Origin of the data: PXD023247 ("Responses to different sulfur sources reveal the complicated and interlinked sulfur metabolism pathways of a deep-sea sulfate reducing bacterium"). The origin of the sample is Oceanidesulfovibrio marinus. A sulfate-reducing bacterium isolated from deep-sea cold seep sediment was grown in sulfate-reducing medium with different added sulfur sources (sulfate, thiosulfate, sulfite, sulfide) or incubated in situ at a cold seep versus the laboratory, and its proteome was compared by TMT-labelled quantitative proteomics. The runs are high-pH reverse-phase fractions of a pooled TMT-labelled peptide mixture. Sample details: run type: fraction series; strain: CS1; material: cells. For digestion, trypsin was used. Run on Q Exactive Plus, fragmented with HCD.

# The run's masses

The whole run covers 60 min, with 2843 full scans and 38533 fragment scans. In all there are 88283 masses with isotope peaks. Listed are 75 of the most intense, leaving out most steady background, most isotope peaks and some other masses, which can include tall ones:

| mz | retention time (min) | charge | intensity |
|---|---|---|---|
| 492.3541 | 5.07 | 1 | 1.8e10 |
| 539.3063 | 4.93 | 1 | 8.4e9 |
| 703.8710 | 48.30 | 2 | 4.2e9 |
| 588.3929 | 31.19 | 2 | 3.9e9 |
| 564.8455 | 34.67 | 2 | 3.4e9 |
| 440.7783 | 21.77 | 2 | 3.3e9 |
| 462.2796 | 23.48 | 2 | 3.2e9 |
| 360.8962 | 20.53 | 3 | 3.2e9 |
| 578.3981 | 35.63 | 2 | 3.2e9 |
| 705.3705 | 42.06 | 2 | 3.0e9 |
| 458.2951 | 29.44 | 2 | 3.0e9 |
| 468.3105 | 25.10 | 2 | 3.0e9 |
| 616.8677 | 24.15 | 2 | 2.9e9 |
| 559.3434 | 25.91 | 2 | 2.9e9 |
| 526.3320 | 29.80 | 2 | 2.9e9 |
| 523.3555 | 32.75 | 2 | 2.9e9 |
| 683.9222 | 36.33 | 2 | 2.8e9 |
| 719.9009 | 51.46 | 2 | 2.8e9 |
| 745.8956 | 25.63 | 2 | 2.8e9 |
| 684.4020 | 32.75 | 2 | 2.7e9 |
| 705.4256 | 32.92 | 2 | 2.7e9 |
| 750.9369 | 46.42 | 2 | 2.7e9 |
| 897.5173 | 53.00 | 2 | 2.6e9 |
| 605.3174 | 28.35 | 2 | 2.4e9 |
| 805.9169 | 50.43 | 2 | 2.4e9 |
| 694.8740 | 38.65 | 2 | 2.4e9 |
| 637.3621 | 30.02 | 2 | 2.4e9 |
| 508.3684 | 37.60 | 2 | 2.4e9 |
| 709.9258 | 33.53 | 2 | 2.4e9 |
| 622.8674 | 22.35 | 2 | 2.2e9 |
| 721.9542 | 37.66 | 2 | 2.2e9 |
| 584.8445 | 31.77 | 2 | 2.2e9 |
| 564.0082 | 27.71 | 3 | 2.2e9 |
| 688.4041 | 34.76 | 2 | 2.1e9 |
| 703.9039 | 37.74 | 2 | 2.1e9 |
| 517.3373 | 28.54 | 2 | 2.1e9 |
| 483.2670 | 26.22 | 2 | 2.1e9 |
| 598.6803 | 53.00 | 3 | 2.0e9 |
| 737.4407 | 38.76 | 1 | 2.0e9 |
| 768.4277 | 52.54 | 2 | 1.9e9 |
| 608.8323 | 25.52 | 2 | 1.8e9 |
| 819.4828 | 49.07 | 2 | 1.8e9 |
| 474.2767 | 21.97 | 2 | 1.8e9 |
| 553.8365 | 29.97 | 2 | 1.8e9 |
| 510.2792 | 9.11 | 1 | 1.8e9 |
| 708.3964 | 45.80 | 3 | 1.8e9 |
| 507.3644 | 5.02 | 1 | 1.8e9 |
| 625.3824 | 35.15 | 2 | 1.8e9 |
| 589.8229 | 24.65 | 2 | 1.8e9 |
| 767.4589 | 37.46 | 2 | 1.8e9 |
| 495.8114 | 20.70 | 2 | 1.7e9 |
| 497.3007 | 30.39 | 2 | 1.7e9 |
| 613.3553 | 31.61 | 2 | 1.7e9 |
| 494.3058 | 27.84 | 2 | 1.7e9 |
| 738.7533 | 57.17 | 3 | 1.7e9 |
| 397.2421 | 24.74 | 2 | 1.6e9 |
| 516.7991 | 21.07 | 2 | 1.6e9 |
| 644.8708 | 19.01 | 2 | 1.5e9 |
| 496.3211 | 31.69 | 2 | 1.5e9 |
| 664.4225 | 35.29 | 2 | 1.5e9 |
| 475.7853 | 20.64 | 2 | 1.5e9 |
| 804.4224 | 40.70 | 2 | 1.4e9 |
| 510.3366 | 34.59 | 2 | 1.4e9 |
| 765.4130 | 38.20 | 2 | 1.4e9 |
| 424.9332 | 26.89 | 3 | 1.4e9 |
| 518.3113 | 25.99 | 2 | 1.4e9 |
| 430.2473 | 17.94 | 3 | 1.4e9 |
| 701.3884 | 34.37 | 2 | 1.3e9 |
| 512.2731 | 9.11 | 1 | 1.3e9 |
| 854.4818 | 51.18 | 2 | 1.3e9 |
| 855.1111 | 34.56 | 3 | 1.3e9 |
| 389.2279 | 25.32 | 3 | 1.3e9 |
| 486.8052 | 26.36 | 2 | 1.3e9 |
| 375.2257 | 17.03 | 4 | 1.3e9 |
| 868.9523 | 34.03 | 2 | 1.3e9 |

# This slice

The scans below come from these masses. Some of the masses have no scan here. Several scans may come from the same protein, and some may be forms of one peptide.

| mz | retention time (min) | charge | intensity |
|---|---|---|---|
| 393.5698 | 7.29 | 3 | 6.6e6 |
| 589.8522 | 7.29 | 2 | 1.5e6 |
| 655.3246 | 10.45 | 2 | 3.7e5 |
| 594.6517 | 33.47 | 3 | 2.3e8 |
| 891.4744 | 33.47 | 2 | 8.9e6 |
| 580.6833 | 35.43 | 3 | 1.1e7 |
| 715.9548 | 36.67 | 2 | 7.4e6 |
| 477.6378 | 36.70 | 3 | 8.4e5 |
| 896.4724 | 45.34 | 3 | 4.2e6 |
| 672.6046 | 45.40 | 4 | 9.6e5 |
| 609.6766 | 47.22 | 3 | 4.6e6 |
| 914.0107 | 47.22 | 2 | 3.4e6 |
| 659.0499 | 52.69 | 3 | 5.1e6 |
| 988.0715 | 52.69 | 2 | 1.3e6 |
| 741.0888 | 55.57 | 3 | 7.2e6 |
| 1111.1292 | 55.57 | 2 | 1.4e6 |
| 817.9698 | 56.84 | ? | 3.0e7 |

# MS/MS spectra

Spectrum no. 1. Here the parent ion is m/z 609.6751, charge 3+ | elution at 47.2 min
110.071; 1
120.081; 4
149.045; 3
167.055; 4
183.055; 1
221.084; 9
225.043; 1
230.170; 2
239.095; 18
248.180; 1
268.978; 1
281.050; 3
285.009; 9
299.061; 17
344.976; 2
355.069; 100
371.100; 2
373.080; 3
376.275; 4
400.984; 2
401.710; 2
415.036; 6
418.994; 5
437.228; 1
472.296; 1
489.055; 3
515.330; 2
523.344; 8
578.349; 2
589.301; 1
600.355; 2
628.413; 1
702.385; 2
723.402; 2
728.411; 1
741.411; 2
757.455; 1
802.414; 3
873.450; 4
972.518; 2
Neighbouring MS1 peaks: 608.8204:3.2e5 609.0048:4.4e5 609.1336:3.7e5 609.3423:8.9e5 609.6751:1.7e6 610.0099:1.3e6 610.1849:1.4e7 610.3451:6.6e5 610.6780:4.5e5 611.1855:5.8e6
Candidate peptides:
- [TMT6plex]-ETELPDGVEIGAVLR (fairly high)
Protein: Peptidyl-prolyl cis-trans isomerase (DQK91_18360, A0A6P1ZF70)
Marked peaks: {"y5": 515.330, "y6": 628.413, "y7": 757.455, "b3": 589.301, "b4": 702.385, "intact tag": 230.170}

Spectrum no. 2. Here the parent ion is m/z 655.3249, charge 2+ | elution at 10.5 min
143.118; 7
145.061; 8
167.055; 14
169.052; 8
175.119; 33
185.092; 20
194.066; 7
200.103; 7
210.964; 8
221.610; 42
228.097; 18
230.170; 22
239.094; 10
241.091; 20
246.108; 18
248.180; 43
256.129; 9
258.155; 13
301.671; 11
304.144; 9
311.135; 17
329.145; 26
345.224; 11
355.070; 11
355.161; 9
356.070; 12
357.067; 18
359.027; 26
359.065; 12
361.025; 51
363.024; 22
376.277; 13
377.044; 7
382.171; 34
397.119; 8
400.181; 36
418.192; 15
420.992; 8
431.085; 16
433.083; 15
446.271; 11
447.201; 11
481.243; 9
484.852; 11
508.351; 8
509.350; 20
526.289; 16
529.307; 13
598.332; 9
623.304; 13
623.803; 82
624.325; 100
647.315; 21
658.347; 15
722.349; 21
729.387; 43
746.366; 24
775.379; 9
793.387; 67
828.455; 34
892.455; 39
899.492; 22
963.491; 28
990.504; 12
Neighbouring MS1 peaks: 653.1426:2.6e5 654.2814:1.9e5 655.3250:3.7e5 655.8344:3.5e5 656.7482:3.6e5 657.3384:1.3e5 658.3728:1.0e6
Candidate peptides:
- SGTTAVAEM[Oxidation]TAVR (high)
Protein: Sigma-54-dependent Fis family transcriptional regulator (E8L03_20155, A0ABX6NMZ3)
Marked peaks: {"y1": 175.119, "y3": 345.224, "y4": 446.271, "y6": 722.349, "y7": 793.387, "y8": 892.455, "y9": 963.491, "b2": 145.061, "b3": 246.108, "b5": 418.192, "y5-CH4SO": 529.307, "y6-CH4SO": 658.347, "y7-CH4SO": 729.387, "y7-H2O": 775.379, "y8-CH4SO": 828.455, "y9-CH4SO": 899.492, "b3-H2O": 228.097, "b4-H2O": 329.145, "b5-H2O": 400.181}

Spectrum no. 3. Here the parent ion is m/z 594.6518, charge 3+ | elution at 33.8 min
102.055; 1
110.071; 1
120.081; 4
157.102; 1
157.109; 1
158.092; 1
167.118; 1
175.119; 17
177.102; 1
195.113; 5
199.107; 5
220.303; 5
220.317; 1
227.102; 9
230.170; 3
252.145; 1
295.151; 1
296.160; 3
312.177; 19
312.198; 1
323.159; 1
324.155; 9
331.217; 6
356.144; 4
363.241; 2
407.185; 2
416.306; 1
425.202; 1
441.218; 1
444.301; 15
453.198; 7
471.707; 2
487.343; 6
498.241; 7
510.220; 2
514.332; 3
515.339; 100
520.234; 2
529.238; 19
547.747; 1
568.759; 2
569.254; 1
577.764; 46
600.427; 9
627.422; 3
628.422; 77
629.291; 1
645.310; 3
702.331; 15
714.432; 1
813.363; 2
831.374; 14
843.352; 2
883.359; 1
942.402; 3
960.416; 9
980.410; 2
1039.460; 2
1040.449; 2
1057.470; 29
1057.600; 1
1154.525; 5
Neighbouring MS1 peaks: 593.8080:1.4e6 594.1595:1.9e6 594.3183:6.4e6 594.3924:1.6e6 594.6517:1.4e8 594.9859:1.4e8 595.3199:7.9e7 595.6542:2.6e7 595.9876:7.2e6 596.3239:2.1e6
Candidate peptides:
- [TMT6plex]-TLAIPPEEGFGEHR (high)
Protein: Peptidyl-prolyl cis-trans isomerase (DQK91_18360, A0A6P1ZF70)
Marked peaks: {"y1": 175.119, "y2": 312.177, "y3": 441.218, "y4": 498.241, "y5": 645.310, "y5²⁺": 323.159, "y6": 702.331, "y7": 831.374, "y8": 960.416, "y9": 1057.470, "y9²⁺": 529.238, "y10": 1154.525, "y10²⁺": 577.764, "b1": 331.217, "b2": 444.301, "b3": 515.339, "b4": 628.422, "y1-H2O": 157.109, "y1-NH3": 158.092, "y2-NH3": 295.151, "y7-H2O": 813.363, "y7-H2O²⁺": 407.185, "y8-H2O": 942.402, "y8-H2O²⁺": 471.707, "y9-H2O": 1039.460, "y9-NH3": 1040.449, "y9-H2O²⁺": 520.234, "y10-H2O²⁺": 568.759, "y10-NH3²⁺": 569.254, "a2": 416.306, "a3": 487.343, "a4": 600.427, "internal PP-CO": 167.118, "internal PP": 195.113, "internal PE-CO": 199.107, "internal PE": 227.102, "internal PPE": 324.155, "internal PEE": 356.144, "internal PPEE": 453.198, "internal PPEEG": 510.220, "E immonium": 102.055, "H immonium": 110.071, "F immonium": 120.081, "intact tag": 230.170}

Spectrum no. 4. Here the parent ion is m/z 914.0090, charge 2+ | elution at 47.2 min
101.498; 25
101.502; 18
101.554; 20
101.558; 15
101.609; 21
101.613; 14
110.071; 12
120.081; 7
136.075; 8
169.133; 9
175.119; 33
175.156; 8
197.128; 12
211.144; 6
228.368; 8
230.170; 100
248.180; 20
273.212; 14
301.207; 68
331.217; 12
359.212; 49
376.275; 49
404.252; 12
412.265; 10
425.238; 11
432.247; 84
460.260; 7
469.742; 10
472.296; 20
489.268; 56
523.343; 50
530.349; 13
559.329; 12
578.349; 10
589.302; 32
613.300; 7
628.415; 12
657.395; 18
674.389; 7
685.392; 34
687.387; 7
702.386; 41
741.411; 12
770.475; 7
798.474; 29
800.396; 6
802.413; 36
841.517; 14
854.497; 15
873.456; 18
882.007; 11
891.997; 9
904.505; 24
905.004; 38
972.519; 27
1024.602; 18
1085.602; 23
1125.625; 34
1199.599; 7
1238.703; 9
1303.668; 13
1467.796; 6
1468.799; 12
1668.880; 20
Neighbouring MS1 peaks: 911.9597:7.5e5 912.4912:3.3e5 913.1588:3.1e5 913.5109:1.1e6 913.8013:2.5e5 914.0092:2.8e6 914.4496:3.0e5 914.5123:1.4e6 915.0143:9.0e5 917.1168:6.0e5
Same neutral mass as scan 1, in a different charge state and at about the same time. The peaks in common include that scan's b3, b4 and y6.
Candidate peptides:
- [TMT6plex]-ETELPDGVEIGAVLR (medium)
Protein: Peptidyl-prolyl cis-trans isomerase (DQK91_18360, A0A6P1ZF70), if the peptide is right
Marked peaks: {"y1": 175.119, "y6": 628.415, "y11": 1125.625, "y12": 1238.703, "y14": 1468.799, "b1": 359.212, "b2": 460.260, "b3": 589.302, "b4": 702.386, "b9": 1199.599, "a1": 331.217, "a4": 674.389, "precursor-H2O²⁺": 905.004, "intact tag": 230.170}

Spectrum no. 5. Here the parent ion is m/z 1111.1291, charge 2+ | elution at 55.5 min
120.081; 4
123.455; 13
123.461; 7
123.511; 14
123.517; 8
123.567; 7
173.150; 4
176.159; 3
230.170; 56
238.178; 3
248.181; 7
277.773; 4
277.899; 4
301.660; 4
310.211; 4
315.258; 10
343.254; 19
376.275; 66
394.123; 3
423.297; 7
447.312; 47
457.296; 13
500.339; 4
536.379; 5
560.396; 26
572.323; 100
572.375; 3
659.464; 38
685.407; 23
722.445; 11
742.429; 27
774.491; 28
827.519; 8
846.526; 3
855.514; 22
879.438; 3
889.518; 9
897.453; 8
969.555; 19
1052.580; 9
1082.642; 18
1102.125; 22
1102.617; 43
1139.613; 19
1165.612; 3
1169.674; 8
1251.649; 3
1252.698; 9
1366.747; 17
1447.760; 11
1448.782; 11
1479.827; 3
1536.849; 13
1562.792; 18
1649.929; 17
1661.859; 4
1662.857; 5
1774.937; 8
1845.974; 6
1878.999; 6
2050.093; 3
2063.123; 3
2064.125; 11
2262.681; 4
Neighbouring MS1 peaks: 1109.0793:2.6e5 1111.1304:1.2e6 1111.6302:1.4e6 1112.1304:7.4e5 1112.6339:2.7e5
Candidate peptides:
- [TMT6plex]-LNDLGINLSYDDVLAK[TMT6plex] (high)
Protein: PHP domain-containing protein (DQK91_09985, A0A6P1ZKV6)
Marked peaks: {"y1": 376.275, "y2": 447.312, "y3": 560.396, "y4": 659.464, "y5": 774.491, "y6": 889.518, "y7": 1052.580, "y8": 1139.613, "y9": 1252.698, "y10": 1366.747, "y11": 1479.827, "y12": 1536.849, "y13": 1649.929, "y15": 1878.999, "b1": 343.254, "b2": 457.296, "b3": 572.323, "b4": 685.407, "b5": 742.429, "b6": 855.514, "b7": 969.555, "b8": 1082.642, "b9": 1169.674, "b11": 1447.760, "b12": 1562.792, "b13": 1661.859, "b14": 1774.937, "b15": 1845.974, "a1": 315.258, "a6": 827.519, "precursor-H2O²⁺": 1102.125, "precursor-NH3²⁺": 1102.617, "internal YDD": 394.123, "intact tag": 230.170, "b13 isotope": 1662.857}

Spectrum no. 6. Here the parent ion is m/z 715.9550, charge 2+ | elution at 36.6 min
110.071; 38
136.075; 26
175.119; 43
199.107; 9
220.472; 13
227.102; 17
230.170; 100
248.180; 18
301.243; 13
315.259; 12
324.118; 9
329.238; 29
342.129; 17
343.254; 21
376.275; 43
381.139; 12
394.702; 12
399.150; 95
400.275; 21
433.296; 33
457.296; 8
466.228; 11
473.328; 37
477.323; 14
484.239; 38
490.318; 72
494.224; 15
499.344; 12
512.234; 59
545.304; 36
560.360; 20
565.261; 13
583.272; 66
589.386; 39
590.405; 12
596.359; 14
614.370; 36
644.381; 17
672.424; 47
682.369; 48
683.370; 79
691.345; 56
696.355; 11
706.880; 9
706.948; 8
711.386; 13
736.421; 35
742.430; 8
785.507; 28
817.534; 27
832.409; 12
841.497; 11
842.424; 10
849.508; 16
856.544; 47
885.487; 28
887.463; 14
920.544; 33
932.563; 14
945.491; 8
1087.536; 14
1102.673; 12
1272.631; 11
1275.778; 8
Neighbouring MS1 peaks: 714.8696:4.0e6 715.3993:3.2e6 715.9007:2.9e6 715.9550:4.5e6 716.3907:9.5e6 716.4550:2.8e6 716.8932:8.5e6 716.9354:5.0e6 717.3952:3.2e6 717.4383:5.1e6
Candidate peptides:
- [TMT6plex]-VAVDGAVLTK[TMT6plex] (high)
Protein: Dephospho-CoA kinase (coaE, A0ABX6NB21)
Marked peaks: {"y1": 376.275, "y2": 477.323, "y3": 590.405, "y6": 817.534, "y7": 932.563, "y9": 1102.673, "b1": 329.238, "b2": 400.275, "b3": 499.344, "b4": 614.370, "b6": 742.430, "b7": 841.497, "b4-H2O": 596.359, "a1": 301.243, "precursor-H2O²⁺": 706.948, "intact tag": 230.170}

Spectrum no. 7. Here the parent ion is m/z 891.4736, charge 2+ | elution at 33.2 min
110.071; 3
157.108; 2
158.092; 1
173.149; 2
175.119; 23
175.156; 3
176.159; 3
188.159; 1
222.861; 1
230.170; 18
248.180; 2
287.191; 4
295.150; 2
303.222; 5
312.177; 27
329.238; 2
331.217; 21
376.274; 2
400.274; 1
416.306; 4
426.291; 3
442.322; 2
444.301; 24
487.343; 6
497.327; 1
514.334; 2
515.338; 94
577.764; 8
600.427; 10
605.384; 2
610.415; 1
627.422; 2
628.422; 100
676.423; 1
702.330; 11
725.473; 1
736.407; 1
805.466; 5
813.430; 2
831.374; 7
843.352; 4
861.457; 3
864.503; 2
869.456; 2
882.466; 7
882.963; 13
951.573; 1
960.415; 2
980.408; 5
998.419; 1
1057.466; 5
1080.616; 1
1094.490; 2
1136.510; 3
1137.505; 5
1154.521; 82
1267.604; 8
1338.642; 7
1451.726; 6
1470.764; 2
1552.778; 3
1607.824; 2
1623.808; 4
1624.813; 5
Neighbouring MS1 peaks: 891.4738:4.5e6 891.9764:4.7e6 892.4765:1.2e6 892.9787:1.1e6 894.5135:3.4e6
The same neutral mass as scan 3, in a different charge state. Shared peaks include that scan's y1, y2, y6, y7, y8, y9, y10 and y10²⁺.
Candidate peptides:
- [TMT6plex]-TLAIPPEEGFGEHR (high)
Protein: Peptidyl-prolyl cis-trans isomerase (DQK91_18360, A0A6P1ZF70)
Marked peaks: {"y1": 175.119, "y2": 312.177, "y6": 702.330, "y7": 831.374, "y8": 960.415, "y9": 1057.466, "y10": 1154.521, "y10²⁺": 577.764, "y11": 1267.604, "y12": 1338.642, "y13": 1451.726, "b1": 331.217, "b2": 444.301, "b3": 515.338, "b4": 628.422, "b5": 725.473, "b7": 951.573, "b8": 1080.616, "b12": 1470.764, "b13": 1607.824, "y1-H2O": 157.108, "y1-NH3": 158.092, "y2-NH3": 295.150, "y10-H2O": 1136.510, "b2-H2O": 426.291, "b3-H2O": 497.327, "b4-H2O": 610.415, "a1": 303.222, "a2": 416.306, "a3": 487.343, "a4": 600.427, "precursor-H2O²⁺": 882.466, "precursor-NH3²⁺": 882.963, "H immonium": 110.071, "intact tag": 230.170}

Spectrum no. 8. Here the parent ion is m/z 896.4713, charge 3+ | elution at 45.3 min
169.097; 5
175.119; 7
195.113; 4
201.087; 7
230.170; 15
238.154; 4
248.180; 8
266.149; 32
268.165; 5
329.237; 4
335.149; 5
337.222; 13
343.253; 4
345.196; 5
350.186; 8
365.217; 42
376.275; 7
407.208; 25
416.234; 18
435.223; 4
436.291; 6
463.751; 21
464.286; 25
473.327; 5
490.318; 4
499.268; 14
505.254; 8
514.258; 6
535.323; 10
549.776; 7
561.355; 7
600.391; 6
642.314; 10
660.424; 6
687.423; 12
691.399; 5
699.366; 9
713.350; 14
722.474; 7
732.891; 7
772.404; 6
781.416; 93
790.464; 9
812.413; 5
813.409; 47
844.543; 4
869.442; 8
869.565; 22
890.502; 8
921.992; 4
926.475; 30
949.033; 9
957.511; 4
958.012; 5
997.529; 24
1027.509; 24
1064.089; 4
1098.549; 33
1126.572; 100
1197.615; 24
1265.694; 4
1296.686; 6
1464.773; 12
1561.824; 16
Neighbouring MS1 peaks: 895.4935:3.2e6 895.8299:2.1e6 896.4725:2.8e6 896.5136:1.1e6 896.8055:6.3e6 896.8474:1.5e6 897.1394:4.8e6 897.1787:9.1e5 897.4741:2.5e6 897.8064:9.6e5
Candidate peptides:
- [TMT6plex]-DAPWNIAEPPAVVATGGVAHAVC[Carbamidomethyl]R (high)
Protein: Type III pantothenate kinase (coaX, A0ABX6NI80)
Marked peaks: {"y1": 175.119, "y2": 335.149, "y4": 505.254, "y5": 642.314, "y6": 713.350, "y7": 812.413, "y8": 869.442, "y8²⁺": 435.223, "y10": 1027.509, "y10²⁺": 514.258, "y11": 1098.549, "y11²⁺": 549.776, "y12": 1197.615, "y13": 1296.686, "y15": 1464.773, "y15²⁺": 732.891, "y16": 1561.824, "y16²⁺": 781.416, "b1": 345.196, "b2": 416.234, "b4": 699.366, "b5": 813.409, "b7": 997.529, "b8": 1126.572, "y16-H2O²⁺": 772.404, "internal AP": 169.097, "internal PP": 195.113, "internal AE": 201.087, "internal PPA": 266.149, "internal PAV": 268.165, "internal PPAV": 365.217, "internal PPAVV": 464.286, "internal PPAVVA": 535.323, "intact tag": 230.170}

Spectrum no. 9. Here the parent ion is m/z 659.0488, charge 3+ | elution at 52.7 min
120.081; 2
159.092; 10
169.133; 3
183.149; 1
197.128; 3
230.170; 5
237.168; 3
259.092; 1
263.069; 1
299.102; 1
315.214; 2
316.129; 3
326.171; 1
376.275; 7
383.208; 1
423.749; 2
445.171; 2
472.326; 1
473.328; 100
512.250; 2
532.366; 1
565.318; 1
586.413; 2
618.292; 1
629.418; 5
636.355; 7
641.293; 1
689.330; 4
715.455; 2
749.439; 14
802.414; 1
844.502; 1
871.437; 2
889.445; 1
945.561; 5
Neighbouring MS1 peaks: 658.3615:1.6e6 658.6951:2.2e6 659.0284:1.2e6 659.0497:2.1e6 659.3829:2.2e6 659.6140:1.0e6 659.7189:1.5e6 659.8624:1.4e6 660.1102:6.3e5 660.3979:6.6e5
Candidate peptides:
- [TMT6plex]-YTAAIPVWEELPK[TMT6plex] (high)
Protein: Phenylalanine--tRNA ligase beta subunit (pheT, A0ABX6NKZ4)
Marked peaks: {"y1": 376.275, "y2": 473.328, "y2²⁺": 237.168, "y3": 586.413, "y4": 715.455, "y5": 844.502, "b3": 565.318, "b4": 636.355, "b5": 749.439, "b7": 945.561, "internal PV-CO": 169.133, "internal PV": 197.128, "internal EE": 259.092, "internal WE": 316.129, "internal PVW": 383.208, "internal WEE": 445.171, "internal PVWE": 512.250, "internal PVWEE": 641.293, "W immonium": 159.092, "intact tag": 230.170}

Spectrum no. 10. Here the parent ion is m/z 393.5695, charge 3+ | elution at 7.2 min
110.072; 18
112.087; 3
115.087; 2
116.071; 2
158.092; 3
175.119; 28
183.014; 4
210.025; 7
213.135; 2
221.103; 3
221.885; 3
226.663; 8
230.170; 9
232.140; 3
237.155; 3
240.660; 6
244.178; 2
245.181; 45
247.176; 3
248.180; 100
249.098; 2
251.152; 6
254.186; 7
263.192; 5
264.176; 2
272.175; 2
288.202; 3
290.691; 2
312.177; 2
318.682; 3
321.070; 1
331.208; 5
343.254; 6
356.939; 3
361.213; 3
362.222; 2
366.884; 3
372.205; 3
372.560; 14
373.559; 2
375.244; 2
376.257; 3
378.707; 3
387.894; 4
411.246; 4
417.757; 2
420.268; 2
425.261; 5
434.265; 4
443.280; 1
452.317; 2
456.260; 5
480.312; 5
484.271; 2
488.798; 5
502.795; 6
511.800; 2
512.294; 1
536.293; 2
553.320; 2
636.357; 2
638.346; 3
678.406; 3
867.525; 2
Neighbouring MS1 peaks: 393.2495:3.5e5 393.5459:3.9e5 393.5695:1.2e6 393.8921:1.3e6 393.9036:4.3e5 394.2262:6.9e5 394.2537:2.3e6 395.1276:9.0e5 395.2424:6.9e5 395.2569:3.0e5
Candidate peptides:
- [TMT6plex]-DRPGIVHR (high)
Protein: Dephospho-CoA kinase (coaE, A0ABX6NB21)
Marked peaks: {"y1": 175.119, "y2": 312.177, "y3": 411.246, "y6": 678.406, "y7²⁺": 417.757, "b2²⁺": 251.152, "b6": 867.525, "b6²⁺": 434.265, "b7²⁺": 502.795, "y1-NH3": 158.092, "b2-NH3": 484.271, "b4-NH3": 638.346, "b6-H2O²⁺": 425.261, "precursor-NH3³⁺": 387.894, "H immonium": 110.072, "R-NH3 immonium": 112.087, "intact tag": 230.170}

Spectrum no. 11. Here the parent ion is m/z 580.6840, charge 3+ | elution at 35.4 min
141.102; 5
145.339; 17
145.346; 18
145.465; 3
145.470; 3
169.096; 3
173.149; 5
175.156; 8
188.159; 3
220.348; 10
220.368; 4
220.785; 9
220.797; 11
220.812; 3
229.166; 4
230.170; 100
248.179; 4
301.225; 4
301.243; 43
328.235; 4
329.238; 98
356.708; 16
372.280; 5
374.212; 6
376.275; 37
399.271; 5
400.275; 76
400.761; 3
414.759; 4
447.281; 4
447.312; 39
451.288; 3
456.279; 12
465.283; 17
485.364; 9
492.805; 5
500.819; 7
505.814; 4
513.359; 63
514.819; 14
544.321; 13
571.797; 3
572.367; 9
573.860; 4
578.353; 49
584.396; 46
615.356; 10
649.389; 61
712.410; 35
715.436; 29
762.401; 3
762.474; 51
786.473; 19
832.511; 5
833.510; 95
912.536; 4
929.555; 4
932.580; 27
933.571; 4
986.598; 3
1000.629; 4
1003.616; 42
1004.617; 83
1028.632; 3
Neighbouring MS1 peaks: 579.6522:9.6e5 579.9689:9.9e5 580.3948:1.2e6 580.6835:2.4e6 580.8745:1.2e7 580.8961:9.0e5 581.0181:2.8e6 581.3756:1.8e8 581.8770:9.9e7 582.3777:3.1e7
Candidate peptides:
- [TMT6plex]-RDITLTVPAGIAAGR (medium)
Protein: Phenylalanine--tRNA ligase beta subunit (pheT, A0ABX6NKZ4), if the peptide is right
Marked peaks: {"y4": 374.212, "y6": 544.321, "y7": 615.356, "y8": 712.410, "y8²⁺": 356.708, "y10": 912.536, "b4": 715.436, "b5²⁺": 414.759, "b6": 929.555, "b6²⁺": 465.283, "b7": 1028.632, "b7²⁺": 514.819, "b6-H2O²⁺": 456.279, "b7-H2O²⁺": 505.814, "a7": 1000.629, "intact tag": 230.170}
Another precursor seems to contribute: [TMT6plex]-VALAMAK[TMT6plex] (2+), giving y1 376.275, b2 400.275, y2 447.312, b3 513.359, y3 578.353, b4 584.396, y4 649.389, y5 762.474, b6 786.473, y6 833.510

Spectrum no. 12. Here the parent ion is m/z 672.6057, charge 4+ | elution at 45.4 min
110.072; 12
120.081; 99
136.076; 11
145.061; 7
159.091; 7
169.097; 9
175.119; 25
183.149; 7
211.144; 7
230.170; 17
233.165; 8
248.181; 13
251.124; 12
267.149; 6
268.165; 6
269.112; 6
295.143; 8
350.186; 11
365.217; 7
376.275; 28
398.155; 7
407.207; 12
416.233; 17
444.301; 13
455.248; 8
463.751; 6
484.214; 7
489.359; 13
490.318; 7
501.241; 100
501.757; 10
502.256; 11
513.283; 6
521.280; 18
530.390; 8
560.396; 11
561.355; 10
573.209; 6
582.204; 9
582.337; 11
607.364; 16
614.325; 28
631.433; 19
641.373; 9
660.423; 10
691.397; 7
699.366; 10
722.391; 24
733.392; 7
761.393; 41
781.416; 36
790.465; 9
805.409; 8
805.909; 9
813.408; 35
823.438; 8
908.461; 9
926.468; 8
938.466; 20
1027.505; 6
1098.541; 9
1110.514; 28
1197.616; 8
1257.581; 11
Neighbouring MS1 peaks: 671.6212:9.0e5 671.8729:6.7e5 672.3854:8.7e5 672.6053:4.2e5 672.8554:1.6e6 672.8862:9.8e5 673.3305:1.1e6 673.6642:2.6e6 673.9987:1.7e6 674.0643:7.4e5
The same neutral mass as scan 8, at another charge and at about the same time. The peaks in common include that scan's b2, b4, b5, y1, y10, y11, y12 and y16²⁺.
Candidate peptides:
- [TMT6plex]-DAPWNIAEPPAVVATGGVAHAVC[Carbamidomethyl]R (fairly high)
Protein: Type III pantothenate kinase (coaX, A0ABX6NI80)
Marked peaks: {"y1": 175.119, "y9": 926.468, "y10": 1027.505, "y11": 1098.541, "y12": 1197.616, "y16²⁺": 781.416, "y16³⁺": 521.280, "b2": 416.233, "b3": 513.283, "b4": 699.366, "b5": 813.408, "internal PAV": 268.165, "internal PPAV": 365.217, "H immonium": 110.072, "W immonium": 159.091, "intact tag": 230.170}

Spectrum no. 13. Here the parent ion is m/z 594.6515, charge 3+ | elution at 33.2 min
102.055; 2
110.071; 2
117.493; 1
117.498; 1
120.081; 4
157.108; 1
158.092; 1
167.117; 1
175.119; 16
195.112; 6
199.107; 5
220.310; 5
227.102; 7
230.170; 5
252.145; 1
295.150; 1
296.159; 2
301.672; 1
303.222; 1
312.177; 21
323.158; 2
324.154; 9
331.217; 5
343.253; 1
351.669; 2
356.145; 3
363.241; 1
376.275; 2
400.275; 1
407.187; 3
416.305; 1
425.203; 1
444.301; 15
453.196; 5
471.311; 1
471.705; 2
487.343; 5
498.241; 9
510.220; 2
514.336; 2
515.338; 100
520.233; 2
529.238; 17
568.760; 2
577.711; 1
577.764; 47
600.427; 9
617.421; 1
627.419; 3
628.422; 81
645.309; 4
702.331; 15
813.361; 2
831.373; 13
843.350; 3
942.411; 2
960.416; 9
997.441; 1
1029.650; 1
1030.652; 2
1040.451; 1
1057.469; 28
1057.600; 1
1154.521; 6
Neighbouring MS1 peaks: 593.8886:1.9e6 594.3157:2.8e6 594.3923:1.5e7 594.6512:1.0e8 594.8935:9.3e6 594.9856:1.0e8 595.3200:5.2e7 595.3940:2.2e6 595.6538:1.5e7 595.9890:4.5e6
The same neutral mass as scan 7, in a different charge state and at about the same time. Recurring here: that scan's y1, y2, y6, y7, y8, y9, y10 and y10²⁺.
Candidate peptides:
- [TMT6plex]-TLAIPPEEGFGEHR (high)
Protein: Peptidyl-prolyl cis-trans isomerase (DQK91_18360, A0A6P1ZF70)
Marked peaks: {"y1": 175.119, "y2": 312.177, "y4": 498.241, "y5": 645.309, "y5²⁺": 323.158, "y6": 702.331, "y6²⁺": 351.669, "y7": 831.373, "y8": 960.416, "y9": 1057.469, "y9²⁺": 529.238, "y10": 1154.521, "y10²⁺": 577.764, "b1": 331.217, "b2": 444.301, "b3": 515.338, "b4": 628.422, "y1-H2O": 157.108, "y1-NH3": 158.092, "y2-NH3": 295.150, "y7-H2O": 813.361, "y7-H2O²⁺": 407.187, "y8-H2O": 942.411, "y8-H2O²⁺": 471.705, "y9-NH3": 1040.451, "y9-H2O²⁺": 520.233, "y10-H2O²⁺": 568.760, "a1": 303.222, "a2": 416.305, "a3": 487.343, "a4": 600.427, "internal PP-CO": 167.117, "internal PP": 195.112, "internal PE-CO": 199.107, "internal PE": 227.102, "internal PPE": 324.154, "internal PEE": 356.145, "internal PPEE": 453.196, "internal PPEEG": 510.220, "E immonium": 102.055, "H immonium": 110.071, "F immonium": 120.081, "intact tag": 230.170}

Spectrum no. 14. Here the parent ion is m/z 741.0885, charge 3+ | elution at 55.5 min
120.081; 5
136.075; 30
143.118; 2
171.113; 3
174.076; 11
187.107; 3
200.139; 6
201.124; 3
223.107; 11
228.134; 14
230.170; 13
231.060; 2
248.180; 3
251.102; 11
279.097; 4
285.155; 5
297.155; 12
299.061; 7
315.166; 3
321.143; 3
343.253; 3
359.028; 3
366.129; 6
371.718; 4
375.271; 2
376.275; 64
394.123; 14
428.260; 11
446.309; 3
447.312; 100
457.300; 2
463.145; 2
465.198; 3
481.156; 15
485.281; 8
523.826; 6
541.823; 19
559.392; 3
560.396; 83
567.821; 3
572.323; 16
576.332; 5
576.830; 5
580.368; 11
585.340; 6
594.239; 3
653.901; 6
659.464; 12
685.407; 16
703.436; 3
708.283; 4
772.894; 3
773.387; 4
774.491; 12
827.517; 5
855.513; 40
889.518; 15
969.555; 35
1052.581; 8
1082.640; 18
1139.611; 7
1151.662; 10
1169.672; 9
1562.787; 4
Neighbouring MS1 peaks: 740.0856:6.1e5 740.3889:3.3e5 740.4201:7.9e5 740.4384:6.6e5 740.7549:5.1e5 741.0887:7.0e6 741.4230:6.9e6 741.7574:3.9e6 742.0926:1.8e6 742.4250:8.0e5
The same neutral mass as scan 5, in a different charge state and at about the same time. Shared peaks include scan 5's y1, y2, y3, y4, y5, y6, y7 and y8.
Candidate peptides:
- [TMT6plex]-LNDLGINLSYDDVLAK[TMT6plex] (high)
Protein: PHP domain-containing protein (DQK91_09985, A0A6P1ZKV6)
Marked peaks: {"y1": 376.275, "y2": 447.312, "y3": 560.396, "y4": 659.464, "y5": 774.491, "y6": 889.518, "y7": 1052.581, "y8": 1139.611, "b1": 343.253, "b2": 457.300, "b3": 572.323, "b4": 685.407, "b6": 855.513, "b7": 969.555, "b8": 1082.640, "b9": 1169.672, "b12": 1562.787, "b9-H2O": 1151.662, "a6": 827.517, "internal LG-CO": 143.118, "internal LG": 171.113, "internal IN-CO": 200.139, "internal LS": 201.124, "internal SY-CO": 223.107, "internal IN": 228.134, "internal DD": 231.060, "internal SY": 251.102, "internal YD": 279.097, "internal GIN": 285.155, "internal NLS-H2O": 297.155, "internal NLS": 315.166, "internal SYD": 366.129, "internal YDD": 394.123, "internal SYDD": 481.156, "Y immonium": 136.075, "intact tag": 230.170}

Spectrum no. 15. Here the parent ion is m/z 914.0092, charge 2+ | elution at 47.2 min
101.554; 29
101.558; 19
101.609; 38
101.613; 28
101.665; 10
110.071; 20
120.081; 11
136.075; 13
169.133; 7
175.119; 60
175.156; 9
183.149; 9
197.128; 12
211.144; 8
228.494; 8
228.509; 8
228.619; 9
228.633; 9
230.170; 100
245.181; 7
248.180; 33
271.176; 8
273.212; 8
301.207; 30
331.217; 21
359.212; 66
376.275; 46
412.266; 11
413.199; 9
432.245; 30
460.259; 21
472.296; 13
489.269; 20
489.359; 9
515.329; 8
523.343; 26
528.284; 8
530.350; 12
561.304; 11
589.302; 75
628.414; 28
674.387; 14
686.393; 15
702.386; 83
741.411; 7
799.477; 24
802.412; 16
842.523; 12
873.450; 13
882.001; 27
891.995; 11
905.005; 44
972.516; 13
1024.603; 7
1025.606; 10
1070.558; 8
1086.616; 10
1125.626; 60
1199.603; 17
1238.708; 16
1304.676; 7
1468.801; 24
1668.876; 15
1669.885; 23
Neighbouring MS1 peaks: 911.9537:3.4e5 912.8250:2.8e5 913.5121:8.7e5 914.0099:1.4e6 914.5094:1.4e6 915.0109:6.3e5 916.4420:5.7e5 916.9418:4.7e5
The same neutral mass as scan 1, at another charge and at about the same time. The peaks in common include scan 1's b3, b4, y5 and y6.
Candidate peptides:
- [TMT6plex]-ETELPDGVEIGAVLR (high)
Protein: Peptidyl-prolyl cis-trans isomerase (DQK91_18360, A0A6P1ZF70)
Marked peaks: {"y1": 175.119, "y5": 515.329, "y6": 628.414, "y11": 1125.626, "y12": 1238.708, "y14": 1468.801, "b1": 359.212, "b2": 460.259, "b3": 589.302, "b4": 702.386, "b8": 1070.558, "b9": 1199.603, "y2-NH3": 271.176, "a1": 331.217, "a3": 561.304, "a4": 674.387, "precursor-H2O²⁺": 905.005, "intact tag": 230.170}

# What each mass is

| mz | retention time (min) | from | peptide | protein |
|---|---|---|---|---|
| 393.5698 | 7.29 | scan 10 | [TMT6plex]-DRPGIVHR | coaE |
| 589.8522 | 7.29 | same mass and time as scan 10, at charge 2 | [TMT6plex]-DRPGIVHR | coaE |
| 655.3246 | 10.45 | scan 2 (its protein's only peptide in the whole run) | SGTTAVAEM[Oxidation]TAVR | Sigma-54-dependent Fis family transcriptional regulator (A0ABX6NMZ3) (rests on one peptide) |
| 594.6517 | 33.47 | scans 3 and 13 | [TMT6plex]-TLAIPPEEGFGEHR | Peptidyl-prolyl cis-trans isomerase (A0A6P1ZF70) |
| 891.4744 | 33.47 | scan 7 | [TMT6plex]-TLAIPPEEGFGEHR | Peptidyl-prolyl cis-trans isomerase (A0A6P1ZF70) |
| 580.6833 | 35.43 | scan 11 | [TMT6plex]-RDITLTVPAGIAAGR (uncertain) | pheT, if the peptide is right |
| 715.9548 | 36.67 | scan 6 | [TMT6plex]-VAVDGAVLTK[TMT6plex] | coaE |
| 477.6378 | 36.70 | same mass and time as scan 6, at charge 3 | [TMT6plex]-VAVDGAVLTK[TMT6plex] | coaE |
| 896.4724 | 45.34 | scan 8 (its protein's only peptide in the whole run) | [TMT6plex]-DAPWNIAEPPAVVATGGVAHAVC[Carbamidomethyl]R | coaX (rests on one peptide) |
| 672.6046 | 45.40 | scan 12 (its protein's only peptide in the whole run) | [TMT6plex]-DAPWNIAEPPAVVATGGVAHAVC[Carbamidomethyl]R | coaX (rests on one peptide) |
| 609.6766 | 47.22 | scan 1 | [TMT6plex]-ETELPDGVEIGAVLR | Peptidyl-prolyl cis-trans isomerase (A0A6P1ZF70) |
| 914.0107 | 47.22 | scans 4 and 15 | [TMT6plex]-ETELPDGVEIGAVLR | Peptidyl-prolyl cis-trans isomerase (A0A6P1ZF70) |
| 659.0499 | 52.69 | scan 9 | [TMT6plex]-YTAAIPVWEELPK[TMT6plex] | pheT |
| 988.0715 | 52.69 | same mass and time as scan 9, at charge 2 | [TMT6plex]-YTAAIPVWEELPK[TMT6plex] | pheT |
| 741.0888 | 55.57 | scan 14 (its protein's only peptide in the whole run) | [TMT6plex]-LNDLGINLSYDDVLAK[TMT6plex] | PHP domain-containing protein (A0A6P1ZKV6) (rests on one peptide) |
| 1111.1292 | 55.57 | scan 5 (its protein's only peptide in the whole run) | [TMT6plex]-LNDLGINLSYDDVLAK[TMT6plex] | PHP domain-containing protein (A0A6P1ZKV6) (rests on one peptide) |
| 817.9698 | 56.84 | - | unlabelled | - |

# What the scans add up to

- Scans 1, 3, 7, 13 and 15: 2 peptides of Peptidyl-prolyl cis-trans isomerase (DQK91_18360, A0A6P1ZF70). These scans cover residues 60-73 and 82-96 of its 140 residues. Scan 4 may belong here too.
- Scans 6 and 10: 2 peptides of Dephospho-CoA kinase (coaE, A0ABX6NB21). These scans cover residues 60-69 and 148-155 of its 559 residues.